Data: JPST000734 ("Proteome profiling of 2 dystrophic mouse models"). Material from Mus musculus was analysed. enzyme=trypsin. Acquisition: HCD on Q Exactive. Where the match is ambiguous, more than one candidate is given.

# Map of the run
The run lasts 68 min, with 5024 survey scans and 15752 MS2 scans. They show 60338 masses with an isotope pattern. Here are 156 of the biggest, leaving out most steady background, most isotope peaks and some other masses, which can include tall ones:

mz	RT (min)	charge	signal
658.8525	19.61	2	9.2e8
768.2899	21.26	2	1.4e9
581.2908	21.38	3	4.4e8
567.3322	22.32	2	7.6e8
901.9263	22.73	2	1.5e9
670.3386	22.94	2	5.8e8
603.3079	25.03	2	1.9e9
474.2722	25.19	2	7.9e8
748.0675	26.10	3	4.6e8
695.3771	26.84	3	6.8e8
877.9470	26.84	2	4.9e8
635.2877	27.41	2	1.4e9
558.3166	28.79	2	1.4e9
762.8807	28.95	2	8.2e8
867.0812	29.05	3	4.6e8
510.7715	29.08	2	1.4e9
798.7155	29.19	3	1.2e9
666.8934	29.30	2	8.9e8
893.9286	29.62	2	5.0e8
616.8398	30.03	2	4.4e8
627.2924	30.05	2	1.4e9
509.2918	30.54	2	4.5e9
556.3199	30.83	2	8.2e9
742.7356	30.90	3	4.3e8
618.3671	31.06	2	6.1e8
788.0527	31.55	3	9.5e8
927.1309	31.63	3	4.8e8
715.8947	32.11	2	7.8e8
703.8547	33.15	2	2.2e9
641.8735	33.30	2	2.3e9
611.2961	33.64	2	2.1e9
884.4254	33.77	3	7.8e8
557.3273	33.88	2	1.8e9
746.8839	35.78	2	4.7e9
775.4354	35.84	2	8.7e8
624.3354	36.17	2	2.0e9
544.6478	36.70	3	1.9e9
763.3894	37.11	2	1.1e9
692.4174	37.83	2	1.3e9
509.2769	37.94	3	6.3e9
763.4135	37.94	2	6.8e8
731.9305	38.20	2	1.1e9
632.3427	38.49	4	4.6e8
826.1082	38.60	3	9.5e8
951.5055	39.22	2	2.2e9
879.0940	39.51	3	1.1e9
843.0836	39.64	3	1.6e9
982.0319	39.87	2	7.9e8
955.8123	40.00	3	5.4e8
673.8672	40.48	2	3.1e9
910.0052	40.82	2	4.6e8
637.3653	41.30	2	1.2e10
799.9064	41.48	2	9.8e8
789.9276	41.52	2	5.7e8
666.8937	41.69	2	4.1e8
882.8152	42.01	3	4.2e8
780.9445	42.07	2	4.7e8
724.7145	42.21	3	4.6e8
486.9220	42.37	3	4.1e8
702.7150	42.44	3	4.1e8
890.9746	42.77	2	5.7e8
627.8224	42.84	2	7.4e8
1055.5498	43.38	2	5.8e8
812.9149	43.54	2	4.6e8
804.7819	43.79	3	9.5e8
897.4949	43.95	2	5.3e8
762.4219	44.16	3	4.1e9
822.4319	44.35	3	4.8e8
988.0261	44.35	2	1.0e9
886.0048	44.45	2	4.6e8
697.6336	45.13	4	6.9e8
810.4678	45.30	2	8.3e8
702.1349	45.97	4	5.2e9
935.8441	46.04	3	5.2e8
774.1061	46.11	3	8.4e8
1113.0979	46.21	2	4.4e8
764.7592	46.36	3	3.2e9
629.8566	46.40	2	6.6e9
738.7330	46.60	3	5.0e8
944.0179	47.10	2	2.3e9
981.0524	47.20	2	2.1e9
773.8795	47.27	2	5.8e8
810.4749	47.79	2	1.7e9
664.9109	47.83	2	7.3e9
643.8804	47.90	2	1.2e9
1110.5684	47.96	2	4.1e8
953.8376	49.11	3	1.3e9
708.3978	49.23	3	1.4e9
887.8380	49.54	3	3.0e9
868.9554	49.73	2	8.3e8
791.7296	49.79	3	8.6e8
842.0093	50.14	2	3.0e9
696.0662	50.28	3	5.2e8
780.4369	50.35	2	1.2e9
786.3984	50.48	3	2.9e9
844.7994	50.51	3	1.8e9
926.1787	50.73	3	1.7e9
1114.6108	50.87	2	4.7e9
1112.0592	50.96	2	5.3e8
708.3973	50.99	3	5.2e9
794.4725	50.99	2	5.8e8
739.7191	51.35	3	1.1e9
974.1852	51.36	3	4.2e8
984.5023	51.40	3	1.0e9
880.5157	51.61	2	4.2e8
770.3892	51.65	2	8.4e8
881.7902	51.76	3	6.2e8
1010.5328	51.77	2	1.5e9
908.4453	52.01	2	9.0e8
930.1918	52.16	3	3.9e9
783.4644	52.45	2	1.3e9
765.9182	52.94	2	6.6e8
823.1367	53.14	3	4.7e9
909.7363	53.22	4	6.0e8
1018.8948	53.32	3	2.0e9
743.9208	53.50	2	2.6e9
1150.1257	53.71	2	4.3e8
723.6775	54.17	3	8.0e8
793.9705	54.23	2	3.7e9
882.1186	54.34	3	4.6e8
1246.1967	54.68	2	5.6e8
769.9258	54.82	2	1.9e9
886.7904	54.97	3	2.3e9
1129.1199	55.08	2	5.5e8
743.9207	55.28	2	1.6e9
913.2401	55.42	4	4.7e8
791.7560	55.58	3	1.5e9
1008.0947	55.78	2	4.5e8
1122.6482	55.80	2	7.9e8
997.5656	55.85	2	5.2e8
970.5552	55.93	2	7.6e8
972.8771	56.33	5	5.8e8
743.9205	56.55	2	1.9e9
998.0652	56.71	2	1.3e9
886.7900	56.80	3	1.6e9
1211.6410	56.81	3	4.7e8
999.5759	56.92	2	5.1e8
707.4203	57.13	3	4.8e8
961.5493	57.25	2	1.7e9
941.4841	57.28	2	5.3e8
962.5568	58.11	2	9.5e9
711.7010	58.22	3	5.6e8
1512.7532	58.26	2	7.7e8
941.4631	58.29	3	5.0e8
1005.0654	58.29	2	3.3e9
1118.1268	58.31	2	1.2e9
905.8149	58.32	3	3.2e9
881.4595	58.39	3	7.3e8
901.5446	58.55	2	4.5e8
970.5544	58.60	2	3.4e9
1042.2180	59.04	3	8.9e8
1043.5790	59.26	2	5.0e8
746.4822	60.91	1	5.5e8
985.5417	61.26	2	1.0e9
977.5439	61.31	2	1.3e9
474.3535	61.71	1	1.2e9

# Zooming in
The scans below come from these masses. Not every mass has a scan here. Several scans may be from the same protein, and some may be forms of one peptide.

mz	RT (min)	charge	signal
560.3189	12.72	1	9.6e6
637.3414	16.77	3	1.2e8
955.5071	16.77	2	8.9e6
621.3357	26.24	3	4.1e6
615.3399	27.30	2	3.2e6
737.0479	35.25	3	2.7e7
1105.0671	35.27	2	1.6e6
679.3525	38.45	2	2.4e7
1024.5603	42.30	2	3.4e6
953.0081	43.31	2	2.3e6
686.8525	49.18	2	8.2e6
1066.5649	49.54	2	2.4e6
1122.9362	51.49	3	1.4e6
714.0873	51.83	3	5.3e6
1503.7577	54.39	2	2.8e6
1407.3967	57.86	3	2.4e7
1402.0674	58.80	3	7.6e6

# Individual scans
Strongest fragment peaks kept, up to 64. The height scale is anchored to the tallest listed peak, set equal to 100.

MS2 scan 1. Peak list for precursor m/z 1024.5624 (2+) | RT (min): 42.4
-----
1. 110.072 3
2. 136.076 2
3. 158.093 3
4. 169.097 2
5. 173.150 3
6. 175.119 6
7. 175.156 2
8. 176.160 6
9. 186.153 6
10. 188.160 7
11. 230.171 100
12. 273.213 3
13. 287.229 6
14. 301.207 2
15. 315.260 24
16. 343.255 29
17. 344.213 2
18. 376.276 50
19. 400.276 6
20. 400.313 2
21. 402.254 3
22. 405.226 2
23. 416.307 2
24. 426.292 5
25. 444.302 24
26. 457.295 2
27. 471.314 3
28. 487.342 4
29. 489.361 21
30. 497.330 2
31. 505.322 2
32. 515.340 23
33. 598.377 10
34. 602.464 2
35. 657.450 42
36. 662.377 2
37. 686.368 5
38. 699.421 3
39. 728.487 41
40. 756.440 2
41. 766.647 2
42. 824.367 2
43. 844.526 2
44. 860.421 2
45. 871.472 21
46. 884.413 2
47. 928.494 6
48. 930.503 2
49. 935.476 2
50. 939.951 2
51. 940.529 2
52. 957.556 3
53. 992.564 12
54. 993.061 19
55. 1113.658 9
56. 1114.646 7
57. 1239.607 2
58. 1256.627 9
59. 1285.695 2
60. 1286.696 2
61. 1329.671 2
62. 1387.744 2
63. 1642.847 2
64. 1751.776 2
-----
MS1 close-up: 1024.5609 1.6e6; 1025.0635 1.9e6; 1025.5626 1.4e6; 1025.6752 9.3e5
Sequence: (+229.16)-ITAM(+15.99)TGDGVNDAPALK(+229.16) (very high, 99%)
From: Sarcoplasmic/endoplasmic reticulum calcium ATPase 1 (Atp2a1, Q8R429) (or a close relative)
Fragment assignments: y1 at 376.276, y2 at 489.361, y4 at 657.450, y5 at 728.487, y7 at 957.556, y9 at 1113.658, y11 at 1285.695, b1 at 343.255, b2 at 444.302, b3 at 515.340, b4 at 662.377, b7 at 935.476, y7-NH3 at 940.529, b2-H2O at 426.292, b3-H2O at 497.330, b4-CH4SO at 598.377, b5-CH4SO at 699.421, b6-CH4SO at 756.440, b7-CH4SO at 871.472, b8-CH4SO at 928.494, b11-CH4SO at 1256.627, a1 at 315.260, a2 at 416.307, a3 at 487.342, prec-CH4SO(2+) at 992.564, int AP at 169.097, intact tag at 230.171, prec-CH4SO(2+)+i at 993.061, y11+i at 1286.696

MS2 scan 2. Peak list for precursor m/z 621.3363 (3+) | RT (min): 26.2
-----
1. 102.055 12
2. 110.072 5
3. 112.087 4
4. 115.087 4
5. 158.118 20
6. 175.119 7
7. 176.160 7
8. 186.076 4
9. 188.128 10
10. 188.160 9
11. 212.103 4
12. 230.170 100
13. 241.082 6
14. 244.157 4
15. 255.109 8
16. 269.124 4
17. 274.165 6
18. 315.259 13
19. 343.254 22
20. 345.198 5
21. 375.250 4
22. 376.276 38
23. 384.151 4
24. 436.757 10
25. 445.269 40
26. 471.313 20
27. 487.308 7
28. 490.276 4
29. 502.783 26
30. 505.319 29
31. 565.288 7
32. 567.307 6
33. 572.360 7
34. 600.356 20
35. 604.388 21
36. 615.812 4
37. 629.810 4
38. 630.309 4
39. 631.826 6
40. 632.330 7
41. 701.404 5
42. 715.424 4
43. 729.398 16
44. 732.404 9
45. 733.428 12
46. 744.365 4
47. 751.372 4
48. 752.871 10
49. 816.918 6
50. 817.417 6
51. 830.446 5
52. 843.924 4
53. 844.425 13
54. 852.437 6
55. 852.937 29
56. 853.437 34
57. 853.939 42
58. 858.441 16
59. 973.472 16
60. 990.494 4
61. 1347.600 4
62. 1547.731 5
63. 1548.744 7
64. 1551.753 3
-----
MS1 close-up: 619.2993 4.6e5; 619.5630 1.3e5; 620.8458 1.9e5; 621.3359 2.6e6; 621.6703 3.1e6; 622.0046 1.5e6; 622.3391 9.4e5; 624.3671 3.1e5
Sequence: (+229.16)-LQEEEDREVEK(+229.16) (very high, 99%)
From: Ras association domain-containing protein 2 (Rassf2, Q8BMS9)
Fragment assignments: y1 at 376.276, y2 at 505.319, y3 at 604.388, y4 at 733.428, y5(2+) at 445.269, y6(2+) at 502.783, y7(2+) at 567.307, y8(2+) at 631.826, b1 at 343.254, b2 at 471.313, b3 at 600.356, b4 at 729.398, b5 at 858.441, b6 at 973.472, b7(2+) at 565.288, b8(2+) at 629.810, y2-H2O at 487.308, y2-H2O(2+) at 244.157, y4-H2O at 715.424, y5-NH3(2+) at 436.757, y10-H2O(2+) at 751.372, a1 at 315.259, a3 at 572.360, a4 at 701.404, a5 at 830.446, imm. E at 102.055, imm. R-NH3 at 112.087, intact tag at 230.170, b8(2+)+i at 630.309, y8(2+)+i at 632.330

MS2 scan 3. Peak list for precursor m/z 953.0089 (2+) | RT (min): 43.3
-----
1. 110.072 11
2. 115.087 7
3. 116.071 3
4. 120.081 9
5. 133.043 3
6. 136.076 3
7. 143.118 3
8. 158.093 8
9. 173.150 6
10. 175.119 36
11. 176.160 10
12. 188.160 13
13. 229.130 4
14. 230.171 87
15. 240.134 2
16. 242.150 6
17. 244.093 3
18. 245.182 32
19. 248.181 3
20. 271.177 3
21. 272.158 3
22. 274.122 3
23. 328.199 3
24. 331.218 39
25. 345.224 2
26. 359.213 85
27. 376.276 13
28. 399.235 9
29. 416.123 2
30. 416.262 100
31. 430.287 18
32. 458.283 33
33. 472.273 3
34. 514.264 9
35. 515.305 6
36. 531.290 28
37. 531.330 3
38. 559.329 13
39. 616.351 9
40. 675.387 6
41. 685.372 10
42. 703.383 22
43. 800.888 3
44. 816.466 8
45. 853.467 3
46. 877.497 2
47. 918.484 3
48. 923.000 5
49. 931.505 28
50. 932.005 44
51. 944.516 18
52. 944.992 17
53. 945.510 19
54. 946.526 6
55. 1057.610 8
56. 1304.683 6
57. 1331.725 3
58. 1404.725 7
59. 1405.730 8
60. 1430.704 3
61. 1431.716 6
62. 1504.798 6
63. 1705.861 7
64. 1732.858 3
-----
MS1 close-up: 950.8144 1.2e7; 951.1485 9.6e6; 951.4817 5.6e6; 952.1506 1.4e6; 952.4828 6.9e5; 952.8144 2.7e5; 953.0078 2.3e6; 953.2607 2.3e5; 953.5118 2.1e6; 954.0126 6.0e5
Sequence: (+229.16)-EVTGSIQ(+0.98)LC(+57.02)RDAGIR (high, 90%)
From: Sarcoplasmic/endoplasmic reticulum calcium ATPase 1 (Atp2a1, Q8R429)
Fragment assignments: y1 at 175.119, y3 at 345.224, y4 at 416.262, y5 at 531.290, b1 at 359.213, b2 at 458.283, b3 at 559.329, b4 at 616.351, b5 at 703.383, b6 at 816.466, b7 at 945.510, y1-NH3 at 158.093, y2-NH3 at 271.177, y3-NH3 at 328.199, y4-NH3 at 399.235, y5-NH3 at 514.264, y13-NH3 at 1430.704, b5-H2O at 685.372, a1 at 331.218, a2 at 430.287, a3 at 531.330, a5 at 675.387, int AGI at 242.150, int DAG at 244.093, int LC(+57.02) at 274.122, imm. C(cam) at 133.043, intact tag at 230.171

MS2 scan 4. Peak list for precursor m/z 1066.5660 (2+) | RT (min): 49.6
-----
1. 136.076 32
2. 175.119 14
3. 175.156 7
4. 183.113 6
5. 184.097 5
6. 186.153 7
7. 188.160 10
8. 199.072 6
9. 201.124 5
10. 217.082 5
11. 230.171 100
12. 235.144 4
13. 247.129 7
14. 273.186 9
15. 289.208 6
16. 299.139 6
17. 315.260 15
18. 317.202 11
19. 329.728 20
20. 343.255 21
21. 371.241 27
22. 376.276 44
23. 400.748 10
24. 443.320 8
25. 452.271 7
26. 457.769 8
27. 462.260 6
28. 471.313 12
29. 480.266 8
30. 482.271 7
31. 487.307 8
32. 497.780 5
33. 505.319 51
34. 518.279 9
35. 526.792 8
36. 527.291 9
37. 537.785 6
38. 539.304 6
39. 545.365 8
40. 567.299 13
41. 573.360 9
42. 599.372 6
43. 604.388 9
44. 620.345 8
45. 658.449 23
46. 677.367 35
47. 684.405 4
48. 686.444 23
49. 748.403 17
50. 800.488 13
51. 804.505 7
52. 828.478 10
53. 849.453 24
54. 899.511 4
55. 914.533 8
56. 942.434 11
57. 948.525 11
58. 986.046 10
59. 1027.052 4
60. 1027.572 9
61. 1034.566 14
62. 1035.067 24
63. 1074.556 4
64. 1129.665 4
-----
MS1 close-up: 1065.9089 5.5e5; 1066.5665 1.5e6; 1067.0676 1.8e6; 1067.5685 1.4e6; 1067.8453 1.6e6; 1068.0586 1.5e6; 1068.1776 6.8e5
Sequence: (+229.16)-LQQTQAQVEEVVDIM(+15.99)R (high, 90%)
From: Vesicle-associated membrane protein 1 (Vamp1, Q62442)
Fragment assignments: y1 at 175.119, y6 at 748.403, b1 at 343.255, b2 at 471.313, b3 at 599.372, b5 at 828.478, b6 at 899.511, b7 at 1027.572, y3-CH4SO at 371.241, y6-CH4SO at 684.405, a1 at 315.260, a2 at 443.320, a5 at 800.488, prec-CH4SO(2+) at 1034.566, intact tag at 230.171, prec-CH4SO(2+)+i at 1035.067

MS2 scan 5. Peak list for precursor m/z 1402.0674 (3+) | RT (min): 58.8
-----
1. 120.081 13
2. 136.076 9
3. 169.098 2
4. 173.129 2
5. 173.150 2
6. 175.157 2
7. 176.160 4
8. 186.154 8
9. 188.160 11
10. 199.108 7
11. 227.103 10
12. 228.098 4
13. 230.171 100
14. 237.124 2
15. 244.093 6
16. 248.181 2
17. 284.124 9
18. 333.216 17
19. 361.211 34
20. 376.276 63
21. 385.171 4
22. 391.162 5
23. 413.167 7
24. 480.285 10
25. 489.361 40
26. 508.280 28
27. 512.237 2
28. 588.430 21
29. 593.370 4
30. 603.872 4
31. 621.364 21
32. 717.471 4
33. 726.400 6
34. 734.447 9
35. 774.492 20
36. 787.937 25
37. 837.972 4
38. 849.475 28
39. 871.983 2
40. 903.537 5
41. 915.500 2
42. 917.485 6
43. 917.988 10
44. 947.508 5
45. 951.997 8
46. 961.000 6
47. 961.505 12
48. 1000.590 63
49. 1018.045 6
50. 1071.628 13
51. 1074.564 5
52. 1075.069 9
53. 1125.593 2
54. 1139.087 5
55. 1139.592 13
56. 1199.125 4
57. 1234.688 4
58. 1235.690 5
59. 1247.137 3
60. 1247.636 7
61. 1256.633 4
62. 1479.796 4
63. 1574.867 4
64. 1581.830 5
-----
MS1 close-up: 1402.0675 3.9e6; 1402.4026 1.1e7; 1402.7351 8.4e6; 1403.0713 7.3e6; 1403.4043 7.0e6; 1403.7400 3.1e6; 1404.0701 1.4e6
Sequence: (+229.16)-MFIIDK(+229.16)VDGD(-18.01)VC(+57.02)SLNEFSITGSTYAPEGEVLK(+229.16) (low, 45%) or (+229.16)-MFIIDK(+229.16)VD(-18.01)GDVC(+57.02)SLNEFSITGSTYAPEGEVLK(+229.16) (low, 45%)
From: Sarcoplasmic/endoplasmic reticulum calcium ATPase 1 (Atp2a1, Q8R429)
Fragment assignments under the best match: y1 at 376.276, y2 at 489.361, y3 at 588.430, y4 at 717.471, y5 at 774.492, y6 at 903.537, y7 at 1000.590, y8 at 1071.628, y9 at 1234.688, y12 at 1479.796, b1 at 361.211, b2 at 508.280, b3 at 621.364, b4 at 734.447, b5 at 849.475, b6(2+) at 603.872, b10 at 1574.867, b10(2+) at 787.937, b12(2+) at 917.485, b13(2+) at 961.000, b15(2+) at 1074.564, b16(2+) at 1139.087, b13-H2O(2+) at 951.997, b18-H2O(2+) at 1247.137, b18-NH3(2+) at 1247.636, a1 at 333.216, a2 at 480.285, a3 at 593.370, int AP at 169.098, int PE-CO at 199.108, int PE at 227.103, int NE at 244.093, int PEG at 284.124, int NEF at 391.162, int PEGE at 413.167, int PEGEV at 512.237, imm. F at 120.081, imm. Y at 136.076, intact tag at 230.171, b12(2+)+i at 917.988, b13(2+)+i at 961.505, b15(2+)+i at 1075.069, y9+i at 1235.690

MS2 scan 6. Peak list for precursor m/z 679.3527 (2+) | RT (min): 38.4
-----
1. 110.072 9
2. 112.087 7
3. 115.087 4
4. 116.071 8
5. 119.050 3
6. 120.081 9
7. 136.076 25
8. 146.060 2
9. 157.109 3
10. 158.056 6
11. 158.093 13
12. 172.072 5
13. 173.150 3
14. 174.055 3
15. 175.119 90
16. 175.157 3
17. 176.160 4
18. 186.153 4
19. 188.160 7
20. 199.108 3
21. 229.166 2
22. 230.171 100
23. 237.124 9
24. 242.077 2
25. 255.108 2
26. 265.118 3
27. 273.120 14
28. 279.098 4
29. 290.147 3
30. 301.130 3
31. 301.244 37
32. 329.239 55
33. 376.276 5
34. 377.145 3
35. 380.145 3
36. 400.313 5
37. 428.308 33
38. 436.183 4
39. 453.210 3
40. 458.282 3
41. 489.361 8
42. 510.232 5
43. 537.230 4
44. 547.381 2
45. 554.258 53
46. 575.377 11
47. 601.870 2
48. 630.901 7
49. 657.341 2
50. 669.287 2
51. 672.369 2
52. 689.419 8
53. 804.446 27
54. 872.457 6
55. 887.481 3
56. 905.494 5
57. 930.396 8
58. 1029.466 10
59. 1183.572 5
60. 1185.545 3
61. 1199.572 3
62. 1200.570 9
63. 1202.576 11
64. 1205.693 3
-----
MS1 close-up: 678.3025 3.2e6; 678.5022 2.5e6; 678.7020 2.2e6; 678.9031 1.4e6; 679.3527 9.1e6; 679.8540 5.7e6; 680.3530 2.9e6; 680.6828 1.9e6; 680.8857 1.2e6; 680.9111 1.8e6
Sequence: unknown

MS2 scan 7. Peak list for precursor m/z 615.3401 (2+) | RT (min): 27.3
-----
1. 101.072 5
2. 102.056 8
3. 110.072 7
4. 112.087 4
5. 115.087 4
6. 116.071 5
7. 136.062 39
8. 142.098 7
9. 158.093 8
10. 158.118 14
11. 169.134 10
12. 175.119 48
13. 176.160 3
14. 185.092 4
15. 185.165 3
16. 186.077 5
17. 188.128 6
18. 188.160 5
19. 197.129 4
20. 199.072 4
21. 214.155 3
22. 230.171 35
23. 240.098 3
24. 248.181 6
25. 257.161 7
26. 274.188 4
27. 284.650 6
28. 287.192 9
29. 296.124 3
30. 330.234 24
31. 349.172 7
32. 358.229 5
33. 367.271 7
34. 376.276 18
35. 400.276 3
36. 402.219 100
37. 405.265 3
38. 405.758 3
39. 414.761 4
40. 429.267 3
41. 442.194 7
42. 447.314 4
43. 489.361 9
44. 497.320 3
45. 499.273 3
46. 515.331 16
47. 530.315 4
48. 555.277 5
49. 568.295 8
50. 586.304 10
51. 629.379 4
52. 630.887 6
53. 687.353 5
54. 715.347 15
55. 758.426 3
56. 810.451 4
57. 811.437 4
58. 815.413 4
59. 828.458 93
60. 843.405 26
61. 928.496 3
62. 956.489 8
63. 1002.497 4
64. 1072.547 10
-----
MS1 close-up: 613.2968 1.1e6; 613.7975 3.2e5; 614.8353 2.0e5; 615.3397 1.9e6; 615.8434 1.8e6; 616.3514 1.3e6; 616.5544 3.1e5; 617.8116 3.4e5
Sequence: (+229.16)-GDPSEQLVR (very high, 99%)
From: Tensin-2 (Tns2, Q8CGB6)
Fragment assignments: y1 at 175.119, y2 at 274.188, y4 at 515.331, y7 at 828.458, b1 at 287.192, b2 at 402.219, b3 at 499.273, b4 at 586.304, b5 at 715.347, b6 at 843.405, b7 at 956.489, y1-NH3 at 158.093, y2-NH3 at 257.161, y4-H2O at 497.320, y7-H2O at 810.451, y7-NH3 at 811.437, b4-H2O at 568.295, a5 at 687.353, a6 at 815.413, a7 at 928.496, int PS at 185.092, int PSEQ at 442.194, int PSEQL at 555.277, imm. Q at 101.072, imm. E at 102.056, imm. R-NH3 at 112.087, intact tag at 230.171

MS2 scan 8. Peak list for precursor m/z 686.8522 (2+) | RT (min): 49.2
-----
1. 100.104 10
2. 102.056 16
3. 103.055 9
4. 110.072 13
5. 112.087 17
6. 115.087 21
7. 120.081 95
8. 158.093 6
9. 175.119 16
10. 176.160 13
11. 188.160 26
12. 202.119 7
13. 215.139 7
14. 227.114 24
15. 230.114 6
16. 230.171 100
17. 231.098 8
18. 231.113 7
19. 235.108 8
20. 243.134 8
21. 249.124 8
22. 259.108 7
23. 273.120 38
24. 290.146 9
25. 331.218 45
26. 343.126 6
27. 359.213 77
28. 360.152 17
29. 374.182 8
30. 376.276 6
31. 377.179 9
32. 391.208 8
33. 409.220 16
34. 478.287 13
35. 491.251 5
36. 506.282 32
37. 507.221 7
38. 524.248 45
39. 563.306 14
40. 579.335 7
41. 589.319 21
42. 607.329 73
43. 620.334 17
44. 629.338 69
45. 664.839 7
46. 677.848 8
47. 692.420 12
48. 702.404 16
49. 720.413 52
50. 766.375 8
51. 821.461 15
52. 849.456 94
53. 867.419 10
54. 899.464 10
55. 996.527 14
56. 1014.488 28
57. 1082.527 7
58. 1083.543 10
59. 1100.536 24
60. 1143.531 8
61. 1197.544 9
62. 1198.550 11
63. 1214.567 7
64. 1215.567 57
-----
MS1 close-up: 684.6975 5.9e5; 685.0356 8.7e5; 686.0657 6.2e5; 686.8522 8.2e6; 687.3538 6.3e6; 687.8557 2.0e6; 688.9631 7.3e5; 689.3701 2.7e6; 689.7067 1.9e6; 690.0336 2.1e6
Sequence: (+229.16)-EFTLEFSRD (very high, 99%)
From: Sarcoplasmic/endoplasmic reticulum calcium ATPase 1 (Atp2a1, Q8R429) (or a close relative)
Fragment assignments: y2 at 290.146, y3 at 377.179, y4 at 524.248, y6 at 766.375, y7 at 867.419, y8 at 1014.488, b1 at 359.213, b2 at 506.282, b3 at 607.329, b4 at 720.413, b5 at 849.456, b6 at 996.527, b8(2+) at 620.334, y2-NH3 at 273.120, y3-NH3 at 360.152, y4-NH3 at 507.221, b3-H2O at 589.319, b4-H2O at 702.404, a1 at 331.218, a2 at 478.287, a3 at 579.335, a4 at 692.420, a5 at 821.461, prec-H2O(2+) at 677.848, int TL at 215.139, int FT-H2O at 231.113, int FS at 235.108, int LE at 243.134, int FT at 249.124, int FSR at 391.208, int FTLE at 491.251, imm. E at 102.056, imm. R-NH3 at 112.087, imm. F at 120.081, intact tag at 230.171

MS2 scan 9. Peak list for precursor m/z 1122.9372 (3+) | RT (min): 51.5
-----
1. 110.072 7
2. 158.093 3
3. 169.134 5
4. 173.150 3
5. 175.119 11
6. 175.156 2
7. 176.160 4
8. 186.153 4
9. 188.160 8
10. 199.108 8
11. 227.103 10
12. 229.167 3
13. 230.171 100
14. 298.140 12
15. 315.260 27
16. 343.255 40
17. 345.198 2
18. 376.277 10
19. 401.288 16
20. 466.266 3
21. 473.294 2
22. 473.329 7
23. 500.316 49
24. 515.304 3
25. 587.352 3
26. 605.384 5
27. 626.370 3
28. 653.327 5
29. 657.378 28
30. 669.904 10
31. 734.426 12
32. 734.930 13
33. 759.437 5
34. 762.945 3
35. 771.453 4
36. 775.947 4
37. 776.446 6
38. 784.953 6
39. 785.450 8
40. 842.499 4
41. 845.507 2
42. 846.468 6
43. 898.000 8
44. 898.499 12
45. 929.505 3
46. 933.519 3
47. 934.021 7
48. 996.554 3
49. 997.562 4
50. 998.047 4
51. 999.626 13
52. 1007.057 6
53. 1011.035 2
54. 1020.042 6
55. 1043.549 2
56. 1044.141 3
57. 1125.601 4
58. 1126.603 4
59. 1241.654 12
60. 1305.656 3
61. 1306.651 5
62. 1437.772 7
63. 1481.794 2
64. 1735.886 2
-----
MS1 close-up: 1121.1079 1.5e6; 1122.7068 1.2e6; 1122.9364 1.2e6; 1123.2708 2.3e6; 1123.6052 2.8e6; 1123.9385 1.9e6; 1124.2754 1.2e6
Sequence: (+229.16)-IPSK(+229.16)DPLEETPEAPVPTNM(+15.99)STAADLLR (very high, 99%)
From: Tensin-2 (Tns2, Q8CGB6)
Fragment assignments: y1 at 175.119, y3 at 401.288, y5 at 587.352, y7 at 759.437, y8 at 846.468, y12 at 1305.656, y12(2+) at 653.327, b1 at 343.255, b5 at 999.626, b5(2+) at 500.316, b7(2+) at 605.384, b8(2+) at 669.904, b9(2+) at 734.426, b10(2+) at 784.953, b12(2+) at 898.000, b13(2+) at 933.519, y1-NH3 at 158.093, y9-CH4SO at 929.505, y10-CH4SO at 1043.549, y12-CH4SO at 1241.654, y14-CH4SO at 1437.772, b10-H2O(2+) at 775.947, a1 at 315.260, int TP at 199.108, int PE at 227.103, int PEA at 298.140, int K(+229.16)D at 473.294, int PSK(+229.16)D at 657.378, intact tag at 230.171, b9(2+)+i at 734.930, b10-H2O(2+)+i at 776.446, b10(2+)+i at 785.450, b12(2+)+i at 898.499, b13(2+)+i at 934.021

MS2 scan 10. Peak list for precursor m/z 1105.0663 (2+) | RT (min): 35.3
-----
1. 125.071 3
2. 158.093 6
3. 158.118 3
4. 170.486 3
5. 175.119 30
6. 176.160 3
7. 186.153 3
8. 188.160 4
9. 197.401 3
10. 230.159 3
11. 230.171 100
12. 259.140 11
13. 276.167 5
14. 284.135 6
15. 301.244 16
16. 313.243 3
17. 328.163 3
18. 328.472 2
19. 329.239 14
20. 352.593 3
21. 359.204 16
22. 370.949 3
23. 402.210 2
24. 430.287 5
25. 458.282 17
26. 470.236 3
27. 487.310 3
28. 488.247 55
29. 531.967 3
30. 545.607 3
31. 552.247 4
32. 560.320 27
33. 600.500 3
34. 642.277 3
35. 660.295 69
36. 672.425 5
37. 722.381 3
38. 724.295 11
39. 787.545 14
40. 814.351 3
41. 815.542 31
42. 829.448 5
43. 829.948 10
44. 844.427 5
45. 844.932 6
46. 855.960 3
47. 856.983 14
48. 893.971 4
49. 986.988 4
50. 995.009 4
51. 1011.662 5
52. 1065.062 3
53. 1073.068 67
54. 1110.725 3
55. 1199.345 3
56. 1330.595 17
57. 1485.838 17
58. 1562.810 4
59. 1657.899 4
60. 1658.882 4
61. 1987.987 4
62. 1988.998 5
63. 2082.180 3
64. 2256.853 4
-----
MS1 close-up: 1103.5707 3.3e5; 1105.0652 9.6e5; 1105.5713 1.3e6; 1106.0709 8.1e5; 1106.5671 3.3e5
Sequence: (+229.16)-VEK(+229.16)PVVEMDGDEM(+15.99)TR (very high, 99%)
From: Isocitrate dehydrogenase [NADP], mitochondrial (Idh2, P54071)
Fragment assignments: y1 at 175.119, y2 at 276.167, y4 at 552.247, y6 at 724.295, b1 at 329.239, b2 at 458.282, b3 at 815.542, b5 at 1011.662, b6 at 1110.725, b9 at 1485.838, b11 at 1657.899, b11(2+) at 829.448, b12(2+) at 893.971, y1-NH3 at 158.093, y2-NH3 at 259.140, y3-CH4SO at 359.204, y4-CH4SO at 488.247, y6-CH4SO at 660.295, y12-CH4SO at 1330.595, a1 at 301.244, a2 at 430.287, a3 at 787.545, prec-CH4SO(2+) at 1073.068, intact tag at 230.171

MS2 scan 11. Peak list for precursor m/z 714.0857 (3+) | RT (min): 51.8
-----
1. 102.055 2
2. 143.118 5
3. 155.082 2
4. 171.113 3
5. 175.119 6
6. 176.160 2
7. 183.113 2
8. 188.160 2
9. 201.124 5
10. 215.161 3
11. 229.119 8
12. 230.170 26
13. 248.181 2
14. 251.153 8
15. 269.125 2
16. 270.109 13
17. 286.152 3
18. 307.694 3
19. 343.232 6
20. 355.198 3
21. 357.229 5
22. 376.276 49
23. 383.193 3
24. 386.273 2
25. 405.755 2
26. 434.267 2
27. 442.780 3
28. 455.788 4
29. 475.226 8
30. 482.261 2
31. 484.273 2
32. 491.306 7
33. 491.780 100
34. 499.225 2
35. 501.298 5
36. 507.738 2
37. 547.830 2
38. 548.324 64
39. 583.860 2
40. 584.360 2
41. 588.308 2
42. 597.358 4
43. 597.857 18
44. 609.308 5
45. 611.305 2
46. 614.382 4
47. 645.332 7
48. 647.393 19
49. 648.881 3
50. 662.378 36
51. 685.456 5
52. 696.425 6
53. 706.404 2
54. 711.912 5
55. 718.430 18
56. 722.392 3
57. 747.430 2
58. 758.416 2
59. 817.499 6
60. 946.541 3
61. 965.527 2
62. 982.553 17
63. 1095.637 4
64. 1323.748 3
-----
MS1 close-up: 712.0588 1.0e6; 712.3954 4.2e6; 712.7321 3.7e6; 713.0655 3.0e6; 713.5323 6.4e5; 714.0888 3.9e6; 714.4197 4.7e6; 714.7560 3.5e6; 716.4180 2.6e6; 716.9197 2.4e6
Sequence: (+229.16)-RDIVPGDIVEVAVGDK(+229.16) (very high, 99%)
From: Sarcoplasmic/endoplasmic reticulum calcium ATPase 1 (Atp2a1, Q8R429) (or a close relative)
Fragment assignments: y1 at 376.276, y2 at 491.306, y3 at 548.324, y4 at 647.393, y5 at 718.430, y6 at 817.499, y7 at 946.541, b1 at 386.273, b2 at 501.298, b2(2+) at 251.153, b3 at 614.382, b3(2+) at 307.694, b4(2+) at 357.229, b5(2+) at 405.755, b6(2+) at 434.267, b7 at 982.553, b7(2+) at 491.780, b8 at 1095.637, b9(2+) at 597.857, b10 at 1323.748, b10(2+) at 662.378, b11(2+) at 711.912, b12(2+) at 747.430, b2-NH3 at 484.273, b3-NH3 at 597.358, b4-NH3 at 696.425, b7-NH3 at 965.527, int VA-CO at 143.118, int PG at 155.082, int VA at 171.113, int DI-CO at 201.124, int DI at 229.119, int PGD at 270.109, int PGDI at 383.193, int PGDIV at 482.261, int PGDIVE at 611.305, imm. E at 102.055, intact tag at 230.170

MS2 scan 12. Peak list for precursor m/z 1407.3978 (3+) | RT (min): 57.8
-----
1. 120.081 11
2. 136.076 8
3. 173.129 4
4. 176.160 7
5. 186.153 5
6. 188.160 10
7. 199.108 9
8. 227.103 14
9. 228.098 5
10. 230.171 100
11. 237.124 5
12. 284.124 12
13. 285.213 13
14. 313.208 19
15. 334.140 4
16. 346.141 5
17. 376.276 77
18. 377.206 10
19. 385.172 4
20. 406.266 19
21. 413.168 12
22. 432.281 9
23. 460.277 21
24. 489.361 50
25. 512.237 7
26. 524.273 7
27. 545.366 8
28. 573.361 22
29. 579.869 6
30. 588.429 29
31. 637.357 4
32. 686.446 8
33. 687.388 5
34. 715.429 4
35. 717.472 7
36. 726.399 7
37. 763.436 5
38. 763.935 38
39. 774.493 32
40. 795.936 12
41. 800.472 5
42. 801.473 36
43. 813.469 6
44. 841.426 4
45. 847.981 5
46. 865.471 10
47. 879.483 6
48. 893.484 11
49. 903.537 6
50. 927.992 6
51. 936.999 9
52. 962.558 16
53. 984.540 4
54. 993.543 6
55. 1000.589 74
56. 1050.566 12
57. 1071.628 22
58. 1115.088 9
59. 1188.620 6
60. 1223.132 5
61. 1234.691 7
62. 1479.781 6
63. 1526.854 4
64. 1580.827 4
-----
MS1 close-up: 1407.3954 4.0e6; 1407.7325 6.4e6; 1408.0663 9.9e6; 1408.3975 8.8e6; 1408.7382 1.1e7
Sequence: (+229.16)-M(+15.99)FIIDK(+229.16)VD(-18.01)GDVC(+57.02)SLNEFSITGSTYAPEGEVLK(+229.16) (low, 40%) or (+229.16)-M(+15.99)FIIDK(+229.16)VDGD(-18.01)VC(+57.02)SLNEFSITGSTYAPEGEVLK(+229.16) (low, 40%)
From: Sarcoplasmic/endoplasmic reticulum calcium ATPase 1 (Atp2a1, Q8R429)
Fragment assignments under the best match: y1 at 376.276, y2 at 489.361, y3 at 588.429, y4 at 717.472, y5 at 774.493, y6 at 903.537, y7 at 1000.589, y8 at 1071.628, y9 at 1234.691, y12 at 1479.781, y13 at 1580.827, b1 at 377.206, b2 at 524.273, b3 at 637.357, b5 at 865.471, b10(2+) at 795.936, b2-CH4SO at 460.277, b3-CH4SO at 573.361, b4-CH4SO at 686.446, b5-CH4SO at 801.473, int PE-CO at 199.108, int PE at 227.103, int PEG at 284.124, int PEGE at 413.168, int PEGEV at 512.237, imm. F at 120.081, imm. Y at 136.076, intact tag at 230.171

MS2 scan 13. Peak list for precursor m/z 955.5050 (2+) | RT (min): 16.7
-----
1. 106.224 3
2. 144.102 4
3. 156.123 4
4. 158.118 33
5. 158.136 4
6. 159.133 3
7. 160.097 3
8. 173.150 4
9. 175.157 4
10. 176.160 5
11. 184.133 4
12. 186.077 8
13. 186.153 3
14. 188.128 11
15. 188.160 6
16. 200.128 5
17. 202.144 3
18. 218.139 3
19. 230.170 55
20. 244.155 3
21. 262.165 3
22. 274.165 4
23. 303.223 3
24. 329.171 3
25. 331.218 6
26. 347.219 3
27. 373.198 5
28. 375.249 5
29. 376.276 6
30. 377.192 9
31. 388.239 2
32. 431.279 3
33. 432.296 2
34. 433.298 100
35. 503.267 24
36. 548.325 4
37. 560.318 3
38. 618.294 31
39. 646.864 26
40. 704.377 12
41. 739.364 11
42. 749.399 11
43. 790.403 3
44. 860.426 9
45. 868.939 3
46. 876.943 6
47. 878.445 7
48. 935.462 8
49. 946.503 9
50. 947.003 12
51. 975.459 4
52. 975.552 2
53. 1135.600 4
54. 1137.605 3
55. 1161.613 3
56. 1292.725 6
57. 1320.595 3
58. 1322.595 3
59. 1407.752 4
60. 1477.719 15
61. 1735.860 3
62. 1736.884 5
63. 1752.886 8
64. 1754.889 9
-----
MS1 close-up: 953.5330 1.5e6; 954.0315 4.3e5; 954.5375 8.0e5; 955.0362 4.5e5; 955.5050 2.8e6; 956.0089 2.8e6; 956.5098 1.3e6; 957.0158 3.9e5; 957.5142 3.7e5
Sequence: (+229.16)-TGDDK(+229.16)GESNDGK(+229.16) (very high, 99%)
From: Tyrosine-protein phosphatase non-receptor type 11 (Ptpn11, P35235)
Fragment assignments: y1 at 376.276, y2 at 433.298, y3 at 548.325, y5 at 749.399, y6 at 878.445, y7 at 935.462, y8 at 1292.725, y8(2+) at 646.864, y9 at 1407.752, y9(2+) at 704.377, y11(2+) at 790.403, b1 at 331.218, b2 at 388.239, b3 at 503.267, b4 at 618.294, b5 at 975.552, b7 at 1161.613, b10 at 1477.719, b10(2+) at 739.364, y6-H2O at 860.426, a1 at 303.223, prec-H2O(2+) at 946.503, prec-NH3(2+) at 947.003, intact tag at 230.170

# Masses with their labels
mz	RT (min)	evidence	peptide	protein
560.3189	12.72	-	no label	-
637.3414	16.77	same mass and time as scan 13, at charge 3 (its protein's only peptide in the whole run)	(+229.16)-TGDDK(+229.16)GESNDGK(+229.16)	Ptpn11 (rests on one peptide)
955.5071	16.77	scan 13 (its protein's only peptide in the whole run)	(+229.16)-TGDDK(+229.16)GESNDGK(+229.16)	Ptpn11 (rests on one peptide)
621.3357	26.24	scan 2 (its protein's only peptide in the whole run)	(+229.16)-LQEEEDREVEK(+229.16)	Rassf2 (rests on one peptide)
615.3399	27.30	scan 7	(+229.16)-GDPSEQLVR	Tns2
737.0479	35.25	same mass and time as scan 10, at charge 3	(+229.16)-VEK(+229.16)PVVEMDGDEM(+15.99)TR	Idh2
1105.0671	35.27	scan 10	(+229.16)-VEK(+229.16)PVVEMDGDEM(+15.99)TR	Idh2
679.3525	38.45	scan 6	no label	-
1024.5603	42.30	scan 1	(+229.16)-ITAM(+15.99)TGDGVNDAPALK(+229.16)	Atp2a1 (or a close relative)
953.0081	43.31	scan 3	(+229.16)-EVTGSIQ(+0.98)LC(+57.02)RDAGIR	Atp2a1
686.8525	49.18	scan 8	(+229.16)-EFTLEFSRD	Atp2a1 (or a close relative)
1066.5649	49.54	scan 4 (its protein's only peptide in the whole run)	(+229.16)-LQQTQAQVEEVVDIM(+15.99)R	Vamp1 (rests on one peptide)
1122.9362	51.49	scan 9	(+229.16)-IPSK(+229.16)DPLEETPEAPVPTNM(+15.99)STAADLLR	Tns2
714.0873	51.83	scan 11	(+229.16)-RDIVPGDIVEVAVGDK(+229.16)	Atp2a1 (or a close relative)
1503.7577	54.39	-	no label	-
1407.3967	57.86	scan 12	(+229.16)-M(+15.99)FIIDK(+229.16)VD(-18.01)GDVC(+57.02)SLNEFSITGSTYAPEGEVLK(+229.16) (site uncertain)	Atp2a1
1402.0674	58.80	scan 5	(+229.16)-MFIIDK(+229.16)VDGD(-18.01)VC(+57.02)SLNEFSITGSTYAPEGEVLK(+229.16) (site uncertain)	Atp2a1

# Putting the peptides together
- Scans 1, 3, 5, 8, 11 and 12: 5 peptides of Sarcoplasmic/endoplasmic reticulum calcium ATPase 1 (Atp2a1, Q8R429). These scans cover residues 143-158, 366-397, 482-490, 606-620 and 697-712 of its 994 residues. 3 of the peptides could also come from a close relative.
- Scans 7 and 9: 2 peptides of Tensin-2 (Tns2, Q8CGB6). These scans cover residues 1183-1191 and 1236-1262 of its 1400 residues.